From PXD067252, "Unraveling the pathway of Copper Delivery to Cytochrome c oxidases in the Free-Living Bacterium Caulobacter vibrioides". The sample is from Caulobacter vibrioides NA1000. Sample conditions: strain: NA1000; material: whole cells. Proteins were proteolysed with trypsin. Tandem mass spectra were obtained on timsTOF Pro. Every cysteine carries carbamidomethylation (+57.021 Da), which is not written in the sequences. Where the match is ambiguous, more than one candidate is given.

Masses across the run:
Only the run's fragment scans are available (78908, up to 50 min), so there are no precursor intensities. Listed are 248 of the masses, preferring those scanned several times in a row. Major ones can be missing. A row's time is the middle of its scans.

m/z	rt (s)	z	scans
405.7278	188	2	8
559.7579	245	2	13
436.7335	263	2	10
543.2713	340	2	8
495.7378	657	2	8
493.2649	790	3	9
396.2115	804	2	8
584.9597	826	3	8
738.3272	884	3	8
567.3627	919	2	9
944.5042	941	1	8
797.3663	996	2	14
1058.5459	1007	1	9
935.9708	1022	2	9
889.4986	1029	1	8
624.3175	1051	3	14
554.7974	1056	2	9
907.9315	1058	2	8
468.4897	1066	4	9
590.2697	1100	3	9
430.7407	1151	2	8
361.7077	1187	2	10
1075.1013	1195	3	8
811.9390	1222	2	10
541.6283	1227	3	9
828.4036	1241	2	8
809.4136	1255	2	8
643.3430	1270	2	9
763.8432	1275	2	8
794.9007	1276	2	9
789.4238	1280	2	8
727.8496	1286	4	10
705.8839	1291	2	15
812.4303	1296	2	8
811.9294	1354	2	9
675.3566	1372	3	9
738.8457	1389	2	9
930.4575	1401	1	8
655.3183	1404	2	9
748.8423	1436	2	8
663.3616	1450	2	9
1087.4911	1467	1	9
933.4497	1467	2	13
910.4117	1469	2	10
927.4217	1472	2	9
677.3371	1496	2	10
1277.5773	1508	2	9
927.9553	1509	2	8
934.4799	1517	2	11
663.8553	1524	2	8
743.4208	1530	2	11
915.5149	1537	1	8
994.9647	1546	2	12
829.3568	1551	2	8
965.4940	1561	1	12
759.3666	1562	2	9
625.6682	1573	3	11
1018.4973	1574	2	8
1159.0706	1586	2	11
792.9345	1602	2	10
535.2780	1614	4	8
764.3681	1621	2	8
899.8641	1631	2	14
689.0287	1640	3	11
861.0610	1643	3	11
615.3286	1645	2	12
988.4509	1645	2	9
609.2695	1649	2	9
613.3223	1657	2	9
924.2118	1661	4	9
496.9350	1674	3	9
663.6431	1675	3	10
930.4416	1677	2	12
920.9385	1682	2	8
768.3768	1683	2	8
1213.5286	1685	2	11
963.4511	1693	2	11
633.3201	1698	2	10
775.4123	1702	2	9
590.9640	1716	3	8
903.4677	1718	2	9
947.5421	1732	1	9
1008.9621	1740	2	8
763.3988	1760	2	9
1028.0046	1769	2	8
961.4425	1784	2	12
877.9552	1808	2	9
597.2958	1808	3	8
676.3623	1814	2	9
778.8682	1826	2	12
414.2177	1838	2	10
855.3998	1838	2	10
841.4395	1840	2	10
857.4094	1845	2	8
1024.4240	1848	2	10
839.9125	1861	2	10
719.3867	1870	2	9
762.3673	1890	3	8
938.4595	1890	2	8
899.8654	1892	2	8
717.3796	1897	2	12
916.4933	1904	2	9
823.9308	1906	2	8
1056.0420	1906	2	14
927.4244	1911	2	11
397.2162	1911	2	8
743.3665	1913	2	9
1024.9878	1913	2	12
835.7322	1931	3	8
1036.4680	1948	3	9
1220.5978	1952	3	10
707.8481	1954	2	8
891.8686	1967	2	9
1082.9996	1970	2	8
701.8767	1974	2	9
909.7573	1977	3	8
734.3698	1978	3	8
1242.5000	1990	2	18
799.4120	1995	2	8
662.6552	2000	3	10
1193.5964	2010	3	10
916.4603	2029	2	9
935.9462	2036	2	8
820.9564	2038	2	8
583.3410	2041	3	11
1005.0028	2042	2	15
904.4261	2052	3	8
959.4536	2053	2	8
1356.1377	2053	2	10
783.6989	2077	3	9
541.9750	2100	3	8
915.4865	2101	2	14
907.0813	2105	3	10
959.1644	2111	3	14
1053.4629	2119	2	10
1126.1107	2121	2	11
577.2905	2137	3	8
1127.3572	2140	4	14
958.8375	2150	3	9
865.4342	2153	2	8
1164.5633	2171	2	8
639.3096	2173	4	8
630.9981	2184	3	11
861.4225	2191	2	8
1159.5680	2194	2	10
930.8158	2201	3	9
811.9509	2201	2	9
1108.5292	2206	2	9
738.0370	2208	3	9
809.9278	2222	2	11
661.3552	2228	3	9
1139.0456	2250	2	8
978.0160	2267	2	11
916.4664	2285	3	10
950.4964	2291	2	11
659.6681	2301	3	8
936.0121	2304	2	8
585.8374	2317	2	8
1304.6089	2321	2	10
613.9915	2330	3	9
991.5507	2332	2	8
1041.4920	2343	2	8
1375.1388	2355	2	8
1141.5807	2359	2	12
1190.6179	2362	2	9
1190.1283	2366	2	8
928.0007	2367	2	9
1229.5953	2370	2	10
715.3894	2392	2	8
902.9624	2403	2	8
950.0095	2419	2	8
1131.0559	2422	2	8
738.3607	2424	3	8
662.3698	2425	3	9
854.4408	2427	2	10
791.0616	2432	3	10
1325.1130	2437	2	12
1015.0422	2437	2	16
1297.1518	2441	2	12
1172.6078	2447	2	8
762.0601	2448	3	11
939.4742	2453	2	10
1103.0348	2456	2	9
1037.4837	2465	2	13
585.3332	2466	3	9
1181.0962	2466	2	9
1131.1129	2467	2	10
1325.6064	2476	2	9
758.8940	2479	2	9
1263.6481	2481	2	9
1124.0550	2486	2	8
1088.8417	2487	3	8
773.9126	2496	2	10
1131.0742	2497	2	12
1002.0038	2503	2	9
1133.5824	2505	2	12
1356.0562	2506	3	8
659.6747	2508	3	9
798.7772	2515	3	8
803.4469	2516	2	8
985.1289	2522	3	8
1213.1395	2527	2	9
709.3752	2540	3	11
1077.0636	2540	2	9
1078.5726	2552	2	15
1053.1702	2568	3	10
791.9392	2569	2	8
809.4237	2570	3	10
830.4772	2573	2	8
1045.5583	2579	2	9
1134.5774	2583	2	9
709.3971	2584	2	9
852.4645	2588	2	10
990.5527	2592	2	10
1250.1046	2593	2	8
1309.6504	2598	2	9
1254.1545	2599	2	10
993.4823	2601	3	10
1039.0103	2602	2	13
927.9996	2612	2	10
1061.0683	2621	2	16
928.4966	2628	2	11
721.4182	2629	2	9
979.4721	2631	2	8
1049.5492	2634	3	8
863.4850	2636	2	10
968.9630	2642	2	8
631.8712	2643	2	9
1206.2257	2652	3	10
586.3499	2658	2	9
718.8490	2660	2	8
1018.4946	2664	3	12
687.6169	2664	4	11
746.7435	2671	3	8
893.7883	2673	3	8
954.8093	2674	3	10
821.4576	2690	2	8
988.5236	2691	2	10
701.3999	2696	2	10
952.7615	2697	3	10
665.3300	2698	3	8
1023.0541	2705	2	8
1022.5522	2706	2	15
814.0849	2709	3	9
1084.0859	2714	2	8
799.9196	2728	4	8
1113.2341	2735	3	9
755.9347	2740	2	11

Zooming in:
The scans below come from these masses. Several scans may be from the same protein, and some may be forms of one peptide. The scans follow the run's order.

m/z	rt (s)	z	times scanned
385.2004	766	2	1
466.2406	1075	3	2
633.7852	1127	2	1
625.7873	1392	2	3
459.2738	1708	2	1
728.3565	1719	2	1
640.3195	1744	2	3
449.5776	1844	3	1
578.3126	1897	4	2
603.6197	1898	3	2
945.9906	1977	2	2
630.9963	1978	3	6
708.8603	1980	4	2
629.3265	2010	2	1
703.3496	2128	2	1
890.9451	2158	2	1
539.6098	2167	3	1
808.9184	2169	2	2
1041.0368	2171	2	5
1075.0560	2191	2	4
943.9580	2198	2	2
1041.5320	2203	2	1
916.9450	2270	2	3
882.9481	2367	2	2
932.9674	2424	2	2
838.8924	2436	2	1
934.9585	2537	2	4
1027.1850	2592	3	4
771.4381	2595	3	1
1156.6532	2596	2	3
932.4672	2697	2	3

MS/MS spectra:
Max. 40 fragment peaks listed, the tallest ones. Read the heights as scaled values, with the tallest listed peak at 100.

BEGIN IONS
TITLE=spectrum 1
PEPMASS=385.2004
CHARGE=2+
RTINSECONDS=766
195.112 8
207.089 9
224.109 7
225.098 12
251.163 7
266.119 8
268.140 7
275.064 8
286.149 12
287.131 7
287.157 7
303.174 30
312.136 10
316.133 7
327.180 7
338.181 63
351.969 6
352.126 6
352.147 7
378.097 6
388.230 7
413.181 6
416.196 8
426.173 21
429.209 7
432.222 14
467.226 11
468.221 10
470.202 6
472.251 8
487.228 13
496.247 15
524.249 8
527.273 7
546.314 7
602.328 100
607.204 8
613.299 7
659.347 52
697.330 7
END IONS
What it could be:
* LHSEAGR (60%)
Source protein: Glutathione-regulated potassium-efflux system protein kefC (CCNA_03611, A0A0H3CDT7), if the peptide is right
Ions assigned: b3 = 338.181 | y3 = 303.174 | y4 = 432.222 | y3-NH3 = 286.149 | b4 = 467.226

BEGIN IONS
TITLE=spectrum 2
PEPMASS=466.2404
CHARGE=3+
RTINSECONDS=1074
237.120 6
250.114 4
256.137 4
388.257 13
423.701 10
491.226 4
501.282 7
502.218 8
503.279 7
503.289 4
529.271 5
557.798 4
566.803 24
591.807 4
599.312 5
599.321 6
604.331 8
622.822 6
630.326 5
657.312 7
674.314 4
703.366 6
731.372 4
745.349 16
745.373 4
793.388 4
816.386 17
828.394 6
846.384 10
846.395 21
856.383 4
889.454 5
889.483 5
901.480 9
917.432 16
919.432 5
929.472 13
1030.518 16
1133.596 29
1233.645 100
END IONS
What it could be:
* YTSRPSTTDALGK (99%)
Source protein: Autotransporter protein (CCNA_00290, A0A0H3C5K7)
Ions assigned: y12 = 1233.645 | y11^2 = 566.803 | y4 = 388.257 | int. PSTTD = 502.218 | y6 = 604.331 | y5 = 503.279 | a2 = 237.120 | y9 = 889.454 | b4-NH3 = 491.226 | b7 = 793.388 | y11-H2O^2 = 557.798

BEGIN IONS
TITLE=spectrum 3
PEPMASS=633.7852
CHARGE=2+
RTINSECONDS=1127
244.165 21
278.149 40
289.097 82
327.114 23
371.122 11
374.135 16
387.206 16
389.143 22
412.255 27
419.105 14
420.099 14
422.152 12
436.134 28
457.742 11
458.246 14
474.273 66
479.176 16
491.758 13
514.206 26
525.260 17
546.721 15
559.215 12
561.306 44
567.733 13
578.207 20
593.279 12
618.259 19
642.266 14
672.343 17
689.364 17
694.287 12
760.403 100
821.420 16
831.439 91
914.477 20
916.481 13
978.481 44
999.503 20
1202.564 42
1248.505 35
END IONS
What it could be:
* CGAM(ox)AAQSPVMK (99%)
Source protein: Phosphoribosylformylglycinamidine synthase subunit PurQ (purQ, Q9A5F3)
Ions assigned: y7 = 760.403 | y8 = 831.439 | b3 = 289.097 | y4 = 474.273 | y9 = 978.481 | y5 = 561.306 | y2 = 278.149 | b4 = 436.134 | b6-CH4SO = 514.206 | b6 = 578.207 | y9-CH4SO = 914.477 | y10^2 = 525.260 | y6-NH3 = 672.343 | y6 = 689.364 | b7-CH4SO = 642.266

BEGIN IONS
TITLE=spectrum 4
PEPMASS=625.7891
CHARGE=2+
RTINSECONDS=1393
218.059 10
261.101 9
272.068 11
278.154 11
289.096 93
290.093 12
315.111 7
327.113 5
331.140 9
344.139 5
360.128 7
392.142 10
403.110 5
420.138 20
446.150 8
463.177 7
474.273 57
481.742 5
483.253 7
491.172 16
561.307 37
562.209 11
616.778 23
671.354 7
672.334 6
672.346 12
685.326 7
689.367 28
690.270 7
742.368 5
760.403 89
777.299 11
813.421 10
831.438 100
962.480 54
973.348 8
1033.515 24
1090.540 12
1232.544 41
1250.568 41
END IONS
Relative to scan 3, the neutral mass is about 15.99 Da lighter. The peaks in common include scan 3's b3, y2, y4, y5, y6, y7 and y8. Shifted by that mass: that scan's b4 to 420.138, b6 to 562.209, y9 to 962.480.
What it could be:
* CGAMAAQSPVMK (99%)
Source protein: Phosphoribosylformylglycinamidine synthase subunit PurQ (purQ, Q9A5F3)
Ions assigned: y8 = 831.438 | b3 = 289.096 | y7 = 760.403 | y4 = 474.273 | y9 = 962.480 | p = 1250.568 | y5 = 561.307 | y6 = 689.367 | y10 = 1033.515 | p-H2O^2 = 616.778 | b4 = 420.138 | b5 = 491.172 | y11 = 1090.540 | y2 = 278.154 | b8 = 777.299 | b6 = 562.209 | y8-H2O = 813.421 | a4 = 392.142 | b2 = 218.059 | int. GAMA = 331.140 | a3 = 261.101 | a5 = 463.177 | b7 = 690.270 | y6-H2O = 671.354 | y6-NH3 = 672.334 | y9^2 = 481.742

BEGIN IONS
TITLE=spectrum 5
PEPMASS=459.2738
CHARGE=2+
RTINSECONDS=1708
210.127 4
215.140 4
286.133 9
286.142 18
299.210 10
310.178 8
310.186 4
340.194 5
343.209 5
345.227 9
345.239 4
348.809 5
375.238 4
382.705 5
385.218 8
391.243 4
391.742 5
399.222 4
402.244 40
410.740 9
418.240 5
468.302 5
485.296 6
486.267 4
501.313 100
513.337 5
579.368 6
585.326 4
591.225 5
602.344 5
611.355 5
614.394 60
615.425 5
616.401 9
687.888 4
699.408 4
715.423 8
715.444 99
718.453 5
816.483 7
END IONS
What it could be:
* TTTLVGGLR (99%)
Source protein: Autotransporter protein (CCNA_00290, A0A0H3C5K7)
Ions assigned: y5 = 501.313 | y7 = 715.444 | y6 = 614.394 | y4 = 402.244 | b3-H2O = 286.142 | y3 = 345.227 | y4-NH3 = 385.218 | y8 = 816.483 | b4-H2O = 399.222 | int. TL = 215.140

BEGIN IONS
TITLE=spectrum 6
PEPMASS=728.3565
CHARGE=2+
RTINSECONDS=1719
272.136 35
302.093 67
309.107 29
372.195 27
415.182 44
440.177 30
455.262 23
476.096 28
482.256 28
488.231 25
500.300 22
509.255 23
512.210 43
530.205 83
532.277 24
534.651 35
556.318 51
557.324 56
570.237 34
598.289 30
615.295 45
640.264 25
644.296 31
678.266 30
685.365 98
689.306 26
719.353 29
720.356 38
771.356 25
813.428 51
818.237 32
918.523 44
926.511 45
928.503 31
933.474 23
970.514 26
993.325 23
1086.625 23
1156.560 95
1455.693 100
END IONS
What it could be:
* LDADDLQQ(deam)GGPAVR (90%)
Source protein: Autotransporter protein (CCNA_00290, A0A0H3C5K7)
Ions assigned: y7 = 685.365 | y11 = 1156.560 | b5 = 530.205 | y6 = 556.318 | y8 = 813.428 | y9 = 926.511 | b4 = 415.182 | p-H2O^2 = 719.353 | b7 = 771.356

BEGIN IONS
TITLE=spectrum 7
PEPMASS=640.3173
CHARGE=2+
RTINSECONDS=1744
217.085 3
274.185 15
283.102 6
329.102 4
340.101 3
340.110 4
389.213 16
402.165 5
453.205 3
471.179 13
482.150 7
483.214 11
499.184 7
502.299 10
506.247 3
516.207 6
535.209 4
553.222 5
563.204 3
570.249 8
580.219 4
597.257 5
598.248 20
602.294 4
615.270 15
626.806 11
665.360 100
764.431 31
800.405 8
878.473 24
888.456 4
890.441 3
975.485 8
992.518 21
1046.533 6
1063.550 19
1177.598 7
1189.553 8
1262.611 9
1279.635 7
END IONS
What it could be:
* TDANNVYIDVR (99%)
Source protein: Autotransporter protein (CCNA_00290, A0A0H3C5K7)
Ions assigned: y5 = 665.360 | y6 = 764.431 | y7 = 878.473 | y8 = 992.518 | b6-NH3 = 598.248 | y9 = 1063.550 | y3 = 389.213 | y2 = 274.185 | b6 = 615.270 | y4 = 502.299 | y8-NH3 = 975.485 | b5-NH3 = 499.184 | p = 1279.635 | b5 = 516.207 | y9-NH3 = 1046.533 | b4 = 402.165 | b6-H2O = 597.257 | b2 = 217.085

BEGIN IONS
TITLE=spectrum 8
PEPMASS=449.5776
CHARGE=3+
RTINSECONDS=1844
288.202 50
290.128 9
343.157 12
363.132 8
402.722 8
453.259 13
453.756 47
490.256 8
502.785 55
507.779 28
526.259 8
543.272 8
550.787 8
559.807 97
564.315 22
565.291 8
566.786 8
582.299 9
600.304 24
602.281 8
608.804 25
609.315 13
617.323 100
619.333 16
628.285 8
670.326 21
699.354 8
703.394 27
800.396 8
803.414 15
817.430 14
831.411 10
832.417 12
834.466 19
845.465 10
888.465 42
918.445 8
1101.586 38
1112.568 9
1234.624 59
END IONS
What it could be:
* LDNVANRFELR (99%)
Source protein: LptE superfamily protein (CCNA_03866, A0A0H3CG81)
Ions assigned: y10^2 = 617.323 | y9^2 = 559.807 | y8^2 = 502.785 | y2 = 288.202 | y7-NH3 = 888.465 | y9-NH3 = 1101.586 | y5-NH3 = 703.394 | y10-NH3^2 = 608.804 | y4 = 564.315 | y6 = 834.466 | y6-NH3 = 817.430 | y7^2 = 453.259 | b3 = 343.157

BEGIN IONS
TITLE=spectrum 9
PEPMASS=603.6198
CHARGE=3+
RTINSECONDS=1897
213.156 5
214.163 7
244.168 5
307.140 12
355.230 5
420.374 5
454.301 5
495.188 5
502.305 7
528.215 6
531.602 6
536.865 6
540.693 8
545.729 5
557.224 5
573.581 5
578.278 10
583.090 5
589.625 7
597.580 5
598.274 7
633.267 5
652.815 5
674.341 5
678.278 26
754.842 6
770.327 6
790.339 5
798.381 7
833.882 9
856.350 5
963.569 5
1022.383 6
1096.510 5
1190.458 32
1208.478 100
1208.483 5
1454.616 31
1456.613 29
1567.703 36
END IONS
What it could be:
* AAVIVFPGSNCDRDCK (90%)
Source protein: Phosphoribosylformylglycinamidine synthase subunit PurQ (purQ, Q9A5F3)
Ions assigned: y10 = 1208.478 | y13 = 1567.703 | y10-H2O = 1190.458 | y12 = 1454.616 | y11^2 = 678.278 | y2 = 307.140 | y4 = 578.278 | y14^2 = 833.882 | b5 = 454.301 | b4 = 355.230

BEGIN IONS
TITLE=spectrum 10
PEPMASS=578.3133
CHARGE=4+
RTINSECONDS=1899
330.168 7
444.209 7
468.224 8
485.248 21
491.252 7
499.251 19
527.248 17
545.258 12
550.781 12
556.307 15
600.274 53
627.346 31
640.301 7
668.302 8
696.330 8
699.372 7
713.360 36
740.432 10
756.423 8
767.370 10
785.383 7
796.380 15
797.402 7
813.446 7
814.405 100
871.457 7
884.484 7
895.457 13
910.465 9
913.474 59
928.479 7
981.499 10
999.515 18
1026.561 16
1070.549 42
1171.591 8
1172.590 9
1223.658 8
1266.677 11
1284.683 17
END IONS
What it could be:
* ITADGSIKPTTAGAIVTIDSNHK (90%)
Source protein: Autotransporter protein (CCNA_00290, A0A0H3C5K7)
Ions assigned: y7 = 814.405 | y8 = 913.474 | y5 = 600.274 | y6 = 713.360 | y4 = 485.248 | int. PTTAGA = 499.251 | b6-H2O = 527.248 | b14 = 1284.683 | y9 = 1026.561 | y8-H2O = 895.457 | b6 = 545.258 | b14-H2O = 1266.677 | y4-NH3 = 468.224 | y6-NH3 = 696.330 | int. TID = 330.168

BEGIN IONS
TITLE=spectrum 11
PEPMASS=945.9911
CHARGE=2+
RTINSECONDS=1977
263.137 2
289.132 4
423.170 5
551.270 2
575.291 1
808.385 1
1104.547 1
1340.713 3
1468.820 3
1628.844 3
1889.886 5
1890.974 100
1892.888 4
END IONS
What it could be:
* YVCKPVELDIVNGQTR (90%)
Source protein: Phosphoribosylformylglycinamidine synthase subunit PurQ (purQ, Q9A5F3)
Ions assigned: p = 1890.974 | b3 = 423.170 | y14 = 1628.844 | y12 = 1340.713 | y13 = 1468.820 | b4 = 551.270 | b2 = 263.137 | y5 = 575.291 | b9 = 1104.547

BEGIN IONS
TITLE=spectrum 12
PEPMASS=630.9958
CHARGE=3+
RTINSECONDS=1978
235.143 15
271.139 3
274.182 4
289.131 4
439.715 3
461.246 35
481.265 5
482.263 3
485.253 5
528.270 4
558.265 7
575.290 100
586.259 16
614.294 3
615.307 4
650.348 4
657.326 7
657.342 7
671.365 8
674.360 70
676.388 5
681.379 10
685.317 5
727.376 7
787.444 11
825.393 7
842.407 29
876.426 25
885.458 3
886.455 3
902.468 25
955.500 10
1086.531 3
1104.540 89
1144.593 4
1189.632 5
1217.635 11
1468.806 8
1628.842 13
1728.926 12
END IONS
The same neutral mass as scan 11, at another charge and at about the same time. Recurring here: scan 11's b9, y5, y13 and y14.
What it could be:
* YVCKPVELDIVNGQTR (99%)
Source protein: Phosphoribosylformylglycinamidine synthase subunit PurQ (purQ, Q9A5F3)
Ions assigned: y5 = 575.290 | b9 = 1104.540 | y6 = 674.360 | y4 = 461.246 | y8 = 902.468 | b7 = 876.426 | a2 = 235.143 | y14 = 1628.842 | b10 = 1217.635 | y7 = 787.444 | y13 = 1468.806 | y6-NH3 = 657.326 | y5-NH3 = 558.265 | a10 = 1189.632 | int. VCKP = 485.253 | int. CK = 289.131 | y10 = 1144.593 | b9-H2O = 1086.531 | int. VNG = 271.139

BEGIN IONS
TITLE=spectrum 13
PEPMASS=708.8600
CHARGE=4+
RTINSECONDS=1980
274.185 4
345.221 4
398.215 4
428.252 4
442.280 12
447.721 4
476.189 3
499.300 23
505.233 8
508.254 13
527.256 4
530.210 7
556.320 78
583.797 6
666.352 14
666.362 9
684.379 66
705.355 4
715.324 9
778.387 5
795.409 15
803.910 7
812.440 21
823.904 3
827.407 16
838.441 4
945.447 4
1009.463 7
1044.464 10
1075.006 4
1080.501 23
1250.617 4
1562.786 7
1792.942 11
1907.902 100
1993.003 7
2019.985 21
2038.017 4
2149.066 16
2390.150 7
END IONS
What it could be:
* YTSRPSTTDALGKLDADDLQQGGPAVR (99%)
Source protein: Autotransporter protein (CCNA_00290, A0A0H3C5K7)
Ions assigned: b18 = 1907.902 | y6 = 556.320 | y7 = 684.379 | b10 = 1080.501 | y5 = 499.300 | y8 = 812.440 | b20 = 2149.066 | y8-NH3 = 795.409 | b4 = 508.254 | y4 = 442.280 | b9^2 = 505.233 | b15^2 = 803.910 | b9 = 1009.463 | y3 = 345.221 | b18-H2O^2 = 945.447 | b12 = 1250.617 | y8-NH3^2 = 398.215 | y2 = 274.185 | int. KLDA = 428.252 | b8^2 = 447.721

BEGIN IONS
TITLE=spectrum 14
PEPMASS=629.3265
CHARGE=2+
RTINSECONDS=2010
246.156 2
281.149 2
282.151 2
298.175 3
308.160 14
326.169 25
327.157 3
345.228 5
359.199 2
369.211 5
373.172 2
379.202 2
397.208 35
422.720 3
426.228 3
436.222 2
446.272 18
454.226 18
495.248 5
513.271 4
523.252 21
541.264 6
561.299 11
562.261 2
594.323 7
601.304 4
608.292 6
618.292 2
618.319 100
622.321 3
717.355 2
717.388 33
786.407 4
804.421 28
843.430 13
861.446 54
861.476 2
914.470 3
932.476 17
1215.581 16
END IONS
What it could be:
* (pyro)-QTLAGSVGDTVAR (99%)
Source protein: Autotransporter protein (CCNA_00290, A0A0H3C5K7)
Ions assigned: y6 = 618.319 | y9 = 861.446 | b4 = 397.208 | y7 = 717.388 | y8 = 804.421 | b3 = 326.169 | b6-H2O = 523.252 | y4 = 446.272 | b5 = 454.226 | y10 = 932.476 | b3-H2O = 308.160 | y9-H2O = 843.430 | y5 = 561.299 | b6 = 541.264 | a4 = 369.211 | y3 = 345.228 | y6-NH3 = 601.304 | y8-H2O = 786.407 | y10-H2O = 914.470 | b7-H2O = 622.321 | a3 = 298.175 | b5-H2O = 436.222 | b4-H2O = 379.202 | y2 = 246.156 | y7^2 = 359.199 | int. VGDT = 373.172

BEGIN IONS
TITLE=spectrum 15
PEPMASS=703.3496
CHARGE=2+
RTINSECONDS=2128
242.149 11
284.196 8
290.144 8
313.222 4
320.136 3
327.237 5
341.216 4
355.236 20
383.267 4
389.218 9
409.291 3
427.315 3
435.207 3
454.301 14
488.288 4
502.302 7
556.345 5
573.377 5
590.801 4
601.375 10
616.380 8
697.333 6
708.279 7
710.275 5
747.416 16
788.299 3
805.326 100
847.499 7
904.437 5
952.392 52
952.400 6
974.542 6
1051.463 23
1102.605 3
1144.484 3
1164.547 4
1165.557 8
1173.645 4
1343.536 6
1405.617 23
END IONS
Against scan 9, this peptide measures about 403.15 Da lighter. Recurring here: scan 9's b4 and b5. Moved by the same mass: that scan's y10 to 805.326 (y7 here), y12 to 1051.463 (y9 here), y13 to 1164.547 (y10 here).
What it could be:
* AAVIVFPGSNCDR (99%)
Source protein: Phosphoribosylformylglycinamidine synthase subunit PurQ (purQ, Q9A5F3)
Ions assigned: y7 = 805.326 | y8 = 952.392 | y9 = 1051.463 | b4 = 355.236 | b5 = 454.301 | b3 = 242.149 | b6 = 601.375 | y2 = 290.144 | int. AVI = 284.196 | y6 = 708.279 | a4 = 327.237 | a6 = 573.377 | y10 = 1164.547 | int. AVIV = 383.267 | y7-NH3 = 788.299
Probable second peptide in the scan: ACAQQVMALSIGR (2+), giving y6 = 616.380 | y7 = 747.416 | y9 = 974.542 | y10 = 1102.605 | y11 = 1173.645

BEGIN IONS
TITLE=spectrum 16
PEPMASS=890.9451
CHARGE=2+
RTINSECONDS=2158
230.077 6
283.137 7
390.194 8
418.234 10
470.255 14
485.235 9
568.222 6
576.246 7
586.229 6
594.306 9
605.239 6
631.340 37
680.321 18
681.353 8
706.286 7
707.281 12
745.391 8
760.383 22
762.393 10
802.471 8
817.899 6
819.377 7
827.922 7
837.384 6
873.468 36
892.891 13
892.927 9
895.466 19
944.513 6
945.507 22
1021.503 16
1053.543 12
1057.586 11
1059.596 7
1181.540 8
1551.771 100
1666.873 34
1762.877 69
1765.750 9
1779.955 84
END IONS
What it could be:
* AGTPM(ox)SYLALEGGVEAAK (90%)
Source protein: Autotransporter protein (CCNA_00290, A0A0H3C5K7)
Ions assigned: y15 = 1551.771 | y7 = 631.340 | y9 = 873.468 | y8 = 760.383 | b10 = 1021.503 | y11 = 1057.586 | y4 = 418.234 | b7-H2O = 706.286 | b8-H2O = 819.377 | b8 = 837.384 | y16-H2O^2 = 817.899 | y10 = 944.513

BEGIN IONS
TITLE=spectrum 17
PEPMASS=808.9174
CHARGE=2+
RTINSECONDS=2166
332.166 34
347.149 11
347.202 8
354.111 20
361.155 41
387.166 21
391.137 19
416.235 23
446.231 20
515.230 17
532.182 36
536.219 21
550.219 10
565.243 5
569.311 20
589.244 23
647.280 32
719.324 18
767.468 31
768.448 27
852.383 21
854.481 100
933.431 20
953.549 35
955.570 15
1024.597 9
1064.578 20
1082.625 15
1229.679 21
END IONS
What it could be:
* AMGEFGAVSVVSGHIR (90%)
Source protein: Sulfate transport system permease protein CysW (CCNA_01669, A0A0H3C755)
Ions assigned: y8 = 854.481 | y9 = 953.549 | b5 = 536.219 | y5 = 569.311 | y11-NH3 = 1064.578 | y10 = 1024.597

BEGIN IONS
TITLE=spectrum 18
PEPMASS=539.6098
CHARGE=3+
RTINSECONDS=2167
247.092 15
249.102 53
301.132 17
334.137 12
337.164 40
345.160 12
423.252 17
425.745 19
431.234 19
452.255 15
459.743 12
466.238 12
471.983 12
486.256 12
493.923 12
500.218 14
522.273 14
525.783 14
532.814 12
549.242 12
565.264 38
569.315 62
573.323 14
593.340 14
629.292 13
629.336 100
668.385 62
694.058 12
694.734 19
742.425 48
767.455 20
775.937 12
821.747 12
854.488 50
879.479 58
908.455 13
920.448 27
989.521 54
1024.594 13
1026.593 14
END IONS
The same neutral mass as scan 17, at another charge and at about the same time. Shared peaks include scan 17's y5, y8 and y10.
What it could be:
* AMGEFGAVSVVSGHIR (90%)
Source protein: Sulfate transport system permease protein CysW (CCNA_01669, A0A0H3C755)
Ions assigned: y5 = 569.315 | y6 = 668.385 | y8 = 854.488 | y7 = 767.455 | y10 = 1024.594

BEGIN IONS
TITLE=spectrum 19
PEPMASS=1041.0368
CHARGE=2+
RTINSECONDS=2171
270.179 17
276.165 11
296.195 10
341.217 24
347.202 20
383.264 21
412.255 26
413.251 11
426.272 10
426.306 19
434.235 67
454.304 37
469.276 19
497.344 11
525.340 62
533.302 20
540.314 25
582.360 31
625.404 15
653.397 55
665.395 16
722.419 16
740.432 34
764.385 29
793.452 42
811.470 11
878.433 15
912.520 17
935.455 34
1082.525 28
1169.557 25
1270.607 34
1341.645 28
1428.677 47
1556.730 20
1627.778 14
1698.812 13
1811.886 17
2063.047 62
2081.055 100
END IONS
What it could be:
* GLVIAAGASATSFGNSGSVSATR (99%)
Source protein: Autotransporter protein (CCNA_00290, A0A0H3C5K7)
Ions assigned: p = 2081.055 | y4 = 434.235 | b6 = 525.340 | b8 = 653.397 | y15 = 1428.677 | b10-H2O = 793.452 | b5 = 454.304 | b9 = 740.432 | y10 = 935.455 | y13 = 1270.607 | b7 = 582.360 | y8 = 764.385 | y11 = 1082.525 | y14 = 1341.645 | y12 = 1169.557 | b4 = 383.264 | y17 = 1556.730 | y5 = 533.302 | y3 = 347.202 | a5 = 426.306 | b11 = 912.520 | b3 = 270.179 | y20 = 1811.886 | b9-H2O = 722.419 | a8 = 625.404 | y9 = 878.433 | y18 = 1627.778 | y19 = 1698.812 | b10 = 811.470 | y2 = 276.165 | a6 = 497.344

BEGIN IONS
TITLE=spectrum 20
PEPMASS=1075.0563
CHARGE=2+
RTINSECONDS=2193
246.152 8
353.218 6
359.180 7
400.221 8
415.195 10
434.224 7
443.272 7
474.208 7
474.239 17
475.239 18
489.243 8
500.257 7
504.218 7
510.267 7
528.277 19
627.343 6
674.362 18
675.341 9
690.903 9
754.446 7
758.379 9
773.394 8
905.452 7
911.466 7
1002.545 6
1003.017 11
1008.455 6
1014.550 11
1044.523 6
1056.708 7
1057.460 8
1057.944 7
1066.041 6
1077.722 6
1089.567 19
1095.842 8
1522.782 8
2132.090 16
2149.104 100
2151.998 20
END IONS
What it could be:
* GAISAAGVYNGVSATGVSIGAGGGR (90%)
Source protein: Autotransporter protein (CCNA_00290, A0A0H3C5K7)
Ions assigned: p = 2149.104 | y13 = 1089.567 | b7 = 528.277 | y8 = 674.362 | y6 = 474.239 | y17 = 1522.782 | b5 = 400.221 | b7-H2O = 510.267 | y12 = 1002.545 | p-H2O^2 = 1066.041 | b8 = 627.343

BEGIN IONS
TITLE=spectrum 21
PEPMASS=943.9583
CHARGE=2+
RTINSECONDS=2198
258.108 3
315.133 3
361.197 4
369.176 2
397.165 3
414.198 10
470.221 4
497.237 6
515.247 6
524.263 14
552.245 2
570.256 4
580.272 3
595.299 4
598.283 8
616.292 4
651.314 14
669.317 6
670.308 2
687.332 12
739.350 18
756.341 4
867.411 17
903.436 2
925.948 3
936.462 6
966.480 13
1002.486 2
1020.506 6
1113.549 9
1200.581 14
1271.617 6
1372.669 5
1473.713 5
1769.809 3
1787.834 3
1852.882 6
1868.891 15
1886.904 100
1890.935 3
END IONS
What it could be:
* VGEQTTASFVQSGAYWR (99%)
Source protein: Autotransporter protein (CCNA_00290, A0A0H3C5K7)
Ions assigned: p = 1886.904 | y6 = 739.350 | y7 = 867.411 | y3 = 524.263 | y10 = 1200.581 | y8 = 966.480 | b7 = 687.332 | b4 = 414.198 | y9 = 1113.549 | b6-H2O = 598.283 | b10 = 1020.506 | b5-H2O = 497.237 | b7-H2O = 669.317 | y11 = 1271.617 | b5 = 515.247 | y13 = 1473.713 | y12 = 1372.669 | y2 = 361.197 | y4 = 595.299 | b6 = 616.292 | y16 = 1787.834 | int. EQ = 258.108 | b7-NH3 = 670.308 | b10-H2O = 1002.486

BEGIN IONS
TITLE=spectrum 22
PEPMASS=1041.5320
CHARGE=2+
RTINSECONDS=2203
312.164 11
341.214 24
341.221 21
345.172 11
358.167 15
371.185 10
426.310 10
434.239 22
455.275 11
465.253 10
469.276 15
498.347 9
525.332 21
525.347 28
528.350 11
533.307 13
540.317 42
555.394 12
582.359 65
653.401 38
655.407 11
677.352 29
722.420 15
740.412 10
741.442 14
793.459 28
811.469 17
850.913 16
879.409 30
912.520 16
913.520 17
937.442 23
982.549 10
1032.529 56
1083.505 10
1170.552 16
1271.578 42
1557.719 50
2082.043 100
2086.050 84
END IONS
Relative to scan 19, the neutral mass is about 0.99 Da heavier. The peaks in common include scan 19's b6, b7, b8, b10, b11, y4 and y5. Moved by the same mass: that scan's y9 to 879.409, y11 to 1083.505, y12 to 1170.552, y13 to 1271.578, y17 to 1557.719.
What it could be:
* GLVIAAGASATSFGN(deam)SGSVSATR (85%)
Source protein: Autotransporter protein (CCNA_00290, A0A0H3C5K7)
Ions assigned: p = 2082.043 | b7 = 582.359 | p-H2O^2 = 1032.529 | y17 = 1557.719 | y13 = 1271.578 | b8 = 653.401 | y9 = 879.409 | y7 = 677.352 | b10-H2O = 793.459 | b6 = 525.347 | y4 = 434.239 | b10 = 811.469 | b11+i = 913.520 | b11 = 912.520 | y12 = 1170.552 | b9-H2O = 722.420 | y5 = 533.307 | y11 = 1083.505

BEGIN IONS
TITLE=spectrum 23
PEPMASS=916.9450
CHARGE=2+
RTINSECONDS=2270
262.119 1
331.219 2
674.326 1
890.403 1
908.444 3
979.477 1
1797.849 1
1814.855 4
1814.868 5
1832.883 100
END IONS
What it could be:
* FNAGGGLGYAFFQGDRR (90%)
Source protein: Autotransporter protein (CCNA_00290, A0A0H3C5K7)
Ions assigned: p = 1832.883 | b10 = 908.444 | y2 = 331.219 | b8 = 674.326 | b2 = 262.119 | y8-NH3 = 979.477 | b10-H2O = 890.403

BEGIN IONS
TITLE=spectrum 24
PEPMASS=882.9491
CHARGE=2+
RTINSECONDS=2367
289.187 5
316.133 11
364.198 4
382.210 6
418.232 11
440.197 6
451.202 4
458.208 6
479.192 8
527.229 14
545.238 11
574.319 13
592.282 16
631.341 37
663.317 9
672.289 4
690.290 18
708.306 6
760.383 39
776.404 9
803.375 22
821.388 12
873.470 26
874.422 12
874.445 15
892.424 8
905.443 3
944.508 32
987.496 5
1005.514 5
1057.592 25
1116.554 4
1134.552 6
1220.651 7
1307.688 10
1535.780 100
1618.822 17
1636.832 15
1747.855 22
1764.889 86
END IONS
Relative to scan 16, this peptide measures about 15.99 Da lighter. The peaks in common include that scan's y4, y7, y8, y9, y10 and y11. Shifted by that mass: that scan's b8 to 821.388, b10 to 1005.514, y15 to 1535.780.
What it could be:
* AGTPMSYLALEGGVEAAK (99%)
Source protein: Autotransporter protein (CCNA_00290, A0A0H3C5K7)
Ions assigned: y15 = 1535.780 | p = 1764.889 | y8 = 760.383 | y7 = 631.341 | y10 = 944.508 | y9 = 873.470 | y11 = 1057.592 | b8-H2O = 803.375 | b7-H2O = 690.290 | y16-H2O = 1618.822 | int. PMSYL = 592.282 | y16 = 1636.832 | b6-H2O = 527.229 | y6 = 574.319 | b8 = 821.388 | b6 = 545.238 | y4 = 418.232 | int. PMS = 316.133 | y13 = 1307.688 | int. PMSYLA = 663.317 | b9 = 892.424 | y12 = 1220.651 | b7 = 708.306 | b5 = 458.208 | b5-H2O = 440.197 | b11 = 1134.552 | b10 = 1005.514 | b10-H2O = 987.496 | y3 = 289.187 | b11-H2O = 1116.554

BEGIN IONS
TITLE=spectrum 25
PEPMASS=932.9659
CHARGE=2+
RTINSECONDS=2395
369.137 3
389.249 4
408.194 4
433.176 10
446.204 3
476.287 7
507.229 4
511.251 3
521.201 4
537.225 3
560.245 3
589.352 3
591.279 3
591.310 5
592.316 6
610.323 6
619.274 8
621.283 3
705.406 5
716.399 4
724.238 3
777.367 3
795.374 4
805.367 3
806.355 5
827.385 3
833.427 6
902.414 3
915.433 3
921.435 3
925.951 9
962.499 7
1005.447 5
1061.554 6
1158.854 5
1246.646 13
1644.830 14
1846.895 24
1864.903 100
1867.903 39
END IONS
What it could be:
* YGPDSVWVQEIN(deam)SLTR (90%)
Source protein: Autotransporter protein (CCNA_00290, A0A0H3C5K7)
Ions assigned: p = 1864.903 | y14 = 1644.830 | y10 = 1246.646 | b4 = 433.176 | b6 = 619.274 | y4 = 476.287 | y7 = 833.427 | y5 = 591.310 | y3 = 389.249 | b7 = 805.367 | a6 = 591.279

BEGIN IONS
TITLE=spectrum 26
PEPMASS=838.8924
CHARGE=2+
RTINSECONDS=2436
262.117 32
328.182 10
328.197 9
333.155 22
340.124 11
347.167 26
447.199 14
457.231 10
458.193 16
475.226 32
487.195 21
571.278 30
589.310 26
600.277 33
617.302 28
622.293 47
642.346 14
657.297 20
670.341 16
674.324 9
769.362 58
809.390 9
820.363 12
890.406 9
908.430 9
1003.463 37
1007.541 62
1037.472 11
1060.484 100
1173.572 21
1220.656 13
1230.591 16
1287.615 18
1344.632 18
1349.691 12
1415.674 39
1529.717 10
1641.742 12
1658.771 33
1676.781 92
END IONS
Compared with scan 23, the neutral mass is about 156.11 Da lighter. Recurring here: scan 23's b2, b8 and b10.
What it could be:
* FNAGGGLGYAFFQGDR (99%)
Source protein: Autotransporter protein (CCNA_00290, A0A0H3C5K7)
Ions assigned: y9 = 1060.484 | p = 1676.781 | y6 = 769.362 | y5 = 622.293 | y14 = 1415.674 | y8 = 1003.463 | b7-NH3 = 600.277 | b2 = 262.117 | y4 = 475.226 | b7 = 617.302 | a7 = 589.310 | y3 = 347.167 | b3 = 333.155 | b6-NH3 = 487.195 | y10 = 1173.572 | b8-NH3 = 657.297 | y13 = 1344.632 | y12 = 1287.615 | y4-NH3 = 458.193 | y11 = 1230.591 | b5 = 447.199 | b9-NH3 = 820.363 | b11-H2O = 1037.472 | y15 = 1529.717 | b10 = 908.430 | b10-H2O = 890.406 | b8 = 674.324
Probable second peptide in the scan: DLVEGGVPAYLETVSK (2+), giving b4 = 457.231 | b7 = 670.341 | y9 = 1007.541 | y12 = 1220.656 | y13 = 1349.691

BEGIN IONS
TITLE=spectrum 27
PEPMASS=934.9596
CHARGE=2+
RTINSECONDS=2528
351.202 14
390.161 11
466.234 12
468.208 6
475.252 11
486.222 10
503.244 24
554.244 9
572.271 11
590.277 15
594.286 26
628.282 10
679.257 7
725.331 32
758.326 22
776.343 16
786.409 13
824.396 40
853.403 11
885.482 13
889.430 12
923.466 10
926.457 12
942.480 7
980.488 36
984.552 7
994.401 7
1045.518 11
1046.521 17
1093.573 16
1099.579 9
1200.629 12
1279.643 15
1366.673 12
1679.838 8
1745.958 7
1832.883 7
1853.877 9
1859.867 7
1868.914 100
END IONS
What it could be:
* TSSNLSGELGVVMGADFGK (99%)
Source protein: Autotransporter protein (CCNA_00290, A0A0H3C5K7)
Ions assigned: p = 1868.914 | y8 = 824.396 | y10 = 980.488 | y7 = 725.331 | y6 = 594.286 | b5 = 503.244 | b8-H2O = 758.326 | y11 = 1093.573 | b8 = 776.343 | y13 = 1279.643 | b6 = 590.277 | y3 = 351.202 | b9 = 889.430 | y14 = 1366.673 | y4 = 466.234 | p-NH3^2 = 926.457 | b6-H2O = 572.271 | b4 = 390.161 | a5 = 475.252 | b11 = 1045.518 | b5-NH3 = 486.222 | y9 = 923.466

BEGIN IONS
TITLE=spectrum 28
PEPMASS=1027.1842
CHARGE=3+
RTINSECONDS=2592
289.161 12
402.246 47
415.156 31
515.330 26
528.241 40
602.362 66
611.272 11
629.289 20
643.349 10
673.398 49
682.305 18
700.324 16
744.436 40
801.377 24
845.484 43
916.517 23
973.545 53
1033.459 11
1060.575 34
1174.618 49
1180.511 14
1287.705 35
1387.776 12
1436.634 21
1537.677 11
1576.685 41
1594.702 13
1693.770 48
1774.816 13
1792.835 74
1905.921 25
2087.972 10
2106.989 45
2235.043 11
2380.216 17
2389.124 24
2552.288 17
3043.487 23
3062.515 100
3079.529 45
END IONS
What it could be:
* NDGQITATSYEANATGVVLNSGATAASILNR (99%)
Source protein: Autotransporter protein (CCNA_00290, A0A0H3C5K7)
Ions assigned: b18 = 1792.835 | y5 = 602.362 | y10 = 973.545 | y6 = 673.398 | y12 = 1174.618 | b17 = 1693.770 | y3 = 402.246 | p = 3079.529 | b21 = 2106.989 | y8 = 845.484 | b16-H2O = 1576.685 | y7 = 744.436 | b5 = 528.241 | y13 = 1287.705 | y11 = 1060.575 | b4 = 415.156 | y4 = 515.330 | b19 = 1905.921 | b25-H2O = 2389.124 | b8 = 801.377 | y9 = 916.517 | b14 = 1436.634 | b6 = 629.289 | y24 = 2380.216 | y26 = 2552.288 | b7 = 700.324 | b11 = 1180.511 | b18-H2O = 1774.816 | b16 = 1594.702 | y2 = 289.161 | b10-H2O = 1033.459 | b6-H2O = 611.272 | b23 = 2235.043 | b15 = 1537.677

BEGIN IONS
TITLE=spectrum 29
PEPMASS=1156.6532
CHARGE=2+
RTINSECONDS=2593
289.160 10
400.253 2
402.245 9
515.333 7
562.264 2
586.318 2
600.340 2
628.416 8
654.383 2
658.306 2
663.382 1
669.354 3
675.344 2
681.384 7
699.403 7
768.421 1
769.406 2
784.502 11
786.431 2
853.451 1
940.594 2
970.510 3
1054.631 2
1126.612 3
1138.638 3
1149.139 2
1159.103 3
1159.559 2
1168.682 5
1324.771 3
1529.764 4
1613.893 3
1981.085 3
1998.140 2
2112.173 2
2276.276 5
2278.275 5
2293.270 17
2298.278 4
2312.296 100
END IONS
What it could be:
* VTNLGTLSTTGVNNGVGVLIIGGR (99%)
Source protein: Autotransporter protein (CCNA_00290, A0A0H3C5K7)
Ions assigned: p = 2312.296 | y8 = 784.502 | y3 = 289.160 | y4 = 402.245 | y6 = 628.416 | b7-H2O = 681.384 | b7 = 699.403 | y5 = 515.333 | y12 = 1168.682 | b12-H2O = 1126.612 | y21-NH3 = 1981.085 | b10-H2O = 970.510 | y14 = 1324.771 | y17 = 1613.893 | b8-NH3 = 769.406 | y22 = 2112.173 | y21 = 1998.140 | b6 = 586.318 | y11 = 1054.631 | y10 = 940.594 | b8 = 786.431 | y14-NH3^2 = 654.383 | b8-H2O = 768.421

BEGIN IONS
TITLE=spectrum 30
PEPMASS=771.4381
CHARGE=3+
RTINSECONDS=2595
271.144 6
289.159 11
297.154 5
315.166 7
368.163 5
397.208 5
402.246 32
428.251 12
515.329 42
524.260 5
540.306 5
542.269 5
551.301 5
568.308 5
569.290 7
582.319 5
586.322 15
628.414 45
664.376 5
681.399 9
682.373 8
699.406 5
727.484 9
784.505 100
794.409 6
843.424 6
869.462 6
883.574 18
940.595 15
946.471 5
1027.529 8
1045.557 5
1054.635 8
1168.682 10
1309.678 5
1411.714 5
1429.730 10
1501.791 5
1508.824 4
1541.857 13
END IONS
Same neutral mass as scan 29, in a different charge state and at about the same time. Shared peaks include that scan's y3, y4, y5, y6, y8, y10, y11 and y12.
What it could be:
* VTNLGTLSTTGVNNGVGVLIIGGR (99%)
Source protein: Autotransporter protein (CCNA_00290, A0A0H3C5K7)
Ions assigned: y8 = 784.505 | y6 = 628.414 | y5 = 515.329 | y4 = 402.246 | y9 = 883.574 | b6 = 586.322 | y10 = 940.595 | b4 = 428.251 | y3 = 289.159 | y12 = 1168.682 | b15 = 1429.730 | y7 = 727.484 | b7-H2O = 681.399 | y11 = 1054.635 | b7-NH3 = 682.373 | b3 = 315.166 | b6-NH3 = 569.290 | b3-H2O = 297.154 | b6-H2O = 568.308 | b15-H2O = 1411.714 | b11 = 1045.557 | b7 = 699.406

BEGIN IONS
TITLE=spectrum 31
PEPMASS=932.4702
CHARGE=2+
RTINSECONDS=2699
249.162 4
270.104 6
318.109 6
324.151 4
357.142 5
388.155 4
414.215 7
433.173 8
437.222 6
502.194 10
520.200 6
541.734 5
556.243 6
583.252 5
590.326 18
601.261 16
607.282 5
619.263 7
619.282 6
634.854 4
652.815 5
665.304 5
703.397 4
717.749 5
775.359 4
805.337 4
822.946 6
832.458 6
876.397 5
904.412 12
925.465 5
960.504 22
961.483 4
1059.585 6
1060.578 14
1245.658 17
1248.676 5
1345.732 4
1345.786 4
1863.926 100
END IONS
Compared with scan 25, the neutral mass is about 0.99 Da lighter. The peaks in common include that scan's b4 and b6. Moved by the same mass: scan 25's y5 to 590.326, y10 to 1245.658.
What it could be:
* YGPDSVWVQEINSLTR (99%)
Source protein: Autotransporter protein (CCNA_00290, A0A0H3C5K7)
Ions assigned: y8 = 960.504 | y5 = 590.326 | y10 = 1245.658 | b6-H2O = 601.261 | b8 = 904.412 | b5-H2O = 502.194 | b4 = 433.173 | b6 = 619.263 | b5 = 520.200 | int. GPD = 270.104 | y9 = 1059.585 | y7 = 832.458 | y6 = 703.397 | b7 = 805.337

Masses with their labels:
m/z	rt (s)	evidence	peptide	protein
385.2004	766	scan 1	LHSEAGR (uncertain)	Glutathione-regulated potassium-efflux system protein kefC (A0A0H3CDT7), if the peptide is right
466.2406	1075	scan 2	YTSRPSTTDALGK	Autotransporter protein (A0A0H3C5K7)
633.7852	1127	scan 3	CGAM(ox)AAQSPVMK	purQ
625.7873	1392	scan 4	CGAMAAQSPVMK	purQ
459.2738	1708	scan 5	TTTLVGGLR	Autotransporter protein (A0A0H3C5K7)
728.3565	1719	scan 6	LDADDLQQ(deam)GGPAVR	Autotransporter protein (A0A0H3C5K7)
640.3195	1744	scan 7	TDANNVYIDVR	Autotransporter protein (A0A0H3C5K7)
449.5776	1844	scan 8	LDNVANRFELR	LptE superfamily protein (A0A0H3CG81)
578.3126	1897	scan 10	ITADGSIKPTTAGAIVTIDSNHK	Autotransporter protein (A0A0H3C5K7)
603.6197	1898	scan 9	AAVIVFPGSNCDRDCK	purQ
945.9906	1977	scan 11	YVCKPVELDIVNGQTR	purQ
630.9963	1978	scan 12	YVCKPVELDIVNGQTR	purQ
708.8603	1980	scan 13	YTSRPSTTDALGKLDADDLQQGGPAVR	Autotransporter protein (A0A0H3C5K7)
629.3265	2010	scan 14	(pyro)-QTLAGSVGDTVAR	Autotransporter protein (A0A0H3C5K7)
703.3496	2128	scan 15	AAVIVFPGSNCDR	purQ
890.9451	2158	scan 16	AGTPM(ox)SYLALEGGVEAAK	Autotransporter protein (A0A0H3C5K7)
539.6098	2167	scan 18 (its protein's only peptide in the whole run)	AMGEFGAVSVVSGHIR	Sulfate transport system permease protein CysW (A0A0H3C755) (rests on one peptide)
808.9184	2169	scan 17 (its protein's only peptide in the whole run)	AMGEFGAVSVVSGHIR	Sulfate transport system permease protein CysW (A0A0H3C755) (rests on one peptide)
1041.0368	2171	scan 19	GLVIAAGASATSFGNSGSVSATR	Autotransporter protein (A0A0H3C5K7)
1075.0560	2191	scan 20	GAISAAGVYNGVSATGVSIGAGGGR	Autotransporter protein (A0A0H3C5K7)
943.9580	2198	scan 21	VGEQTTASFVQSGAYWR	Autotransporter protein (A0A0H3C5K7)
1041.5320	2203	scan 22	GLVIAAGASATSFGN(deam)SGSVSATR	Autotransporter protein (A0A0H3C5K7)
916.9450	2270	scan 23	FNAGGGLGYAFFQGDRR	Autotransporter protein (A0A0H3C5K7)
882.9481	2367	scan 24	AGTPMSYLALEGGVEAAK	Autotransporter protein (A0A0H3C5K7)
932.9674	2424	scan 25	YGPDSVWVQEIN(deam)SLTR	Autotransporter protein (A0A0H3C5K7)
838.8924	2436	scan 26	FNAGGGLGYAFFQGDR	Autotransporter protein (A0A0H3C5K7)
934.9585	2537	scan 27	TSSNLSGELGVVMGADFGK	Autotransporter protein (A0A0H3C5K7)
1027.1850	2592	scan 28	NDGQITATSYEANATGVVLNSGATAASILNR	Autotransporter protein (A0A0H3C5K7)
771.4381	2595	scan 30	VTNLGTLSTTGVNNGVGVLIIGGR	Autotransporter protein (A0A0H3C5K7)
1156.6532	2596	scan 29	VTNLGTLSTTGVNNGVGVLIIGGR	Autotransporter protein (A0A0H3C5K7)
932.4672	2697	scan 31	YGPDSVWVQEINSLTR	Autotransporter protein (A0A0H3C5K7)

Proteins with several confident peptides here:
- Scans 2, 5, 6, 7, 10, 13, 14, 16, 19, 20, 21, 22, 23, 24, 25, 26, 27, 28, 29, 30 and 31: 17 peptides of Autotransporter protein (CCNA_00290, A0A0H3C5K7). These scans cover residues 55-101, 246-272, 349-413, 434-456, 709-719, 802-817, 865-881, 889-905, 982-1000, 1014-1026 and 1053-1070 of its 1085 residues.
- Scans 3, 4, 9, 11, 12 and 15: 4 peptides of Phosphoribosylformylglycinamidine synthase subunit PurQ (purQ, Q9A5F3). These scans cover residues 3-18, 60-71 and 111-126 of its 220 residues.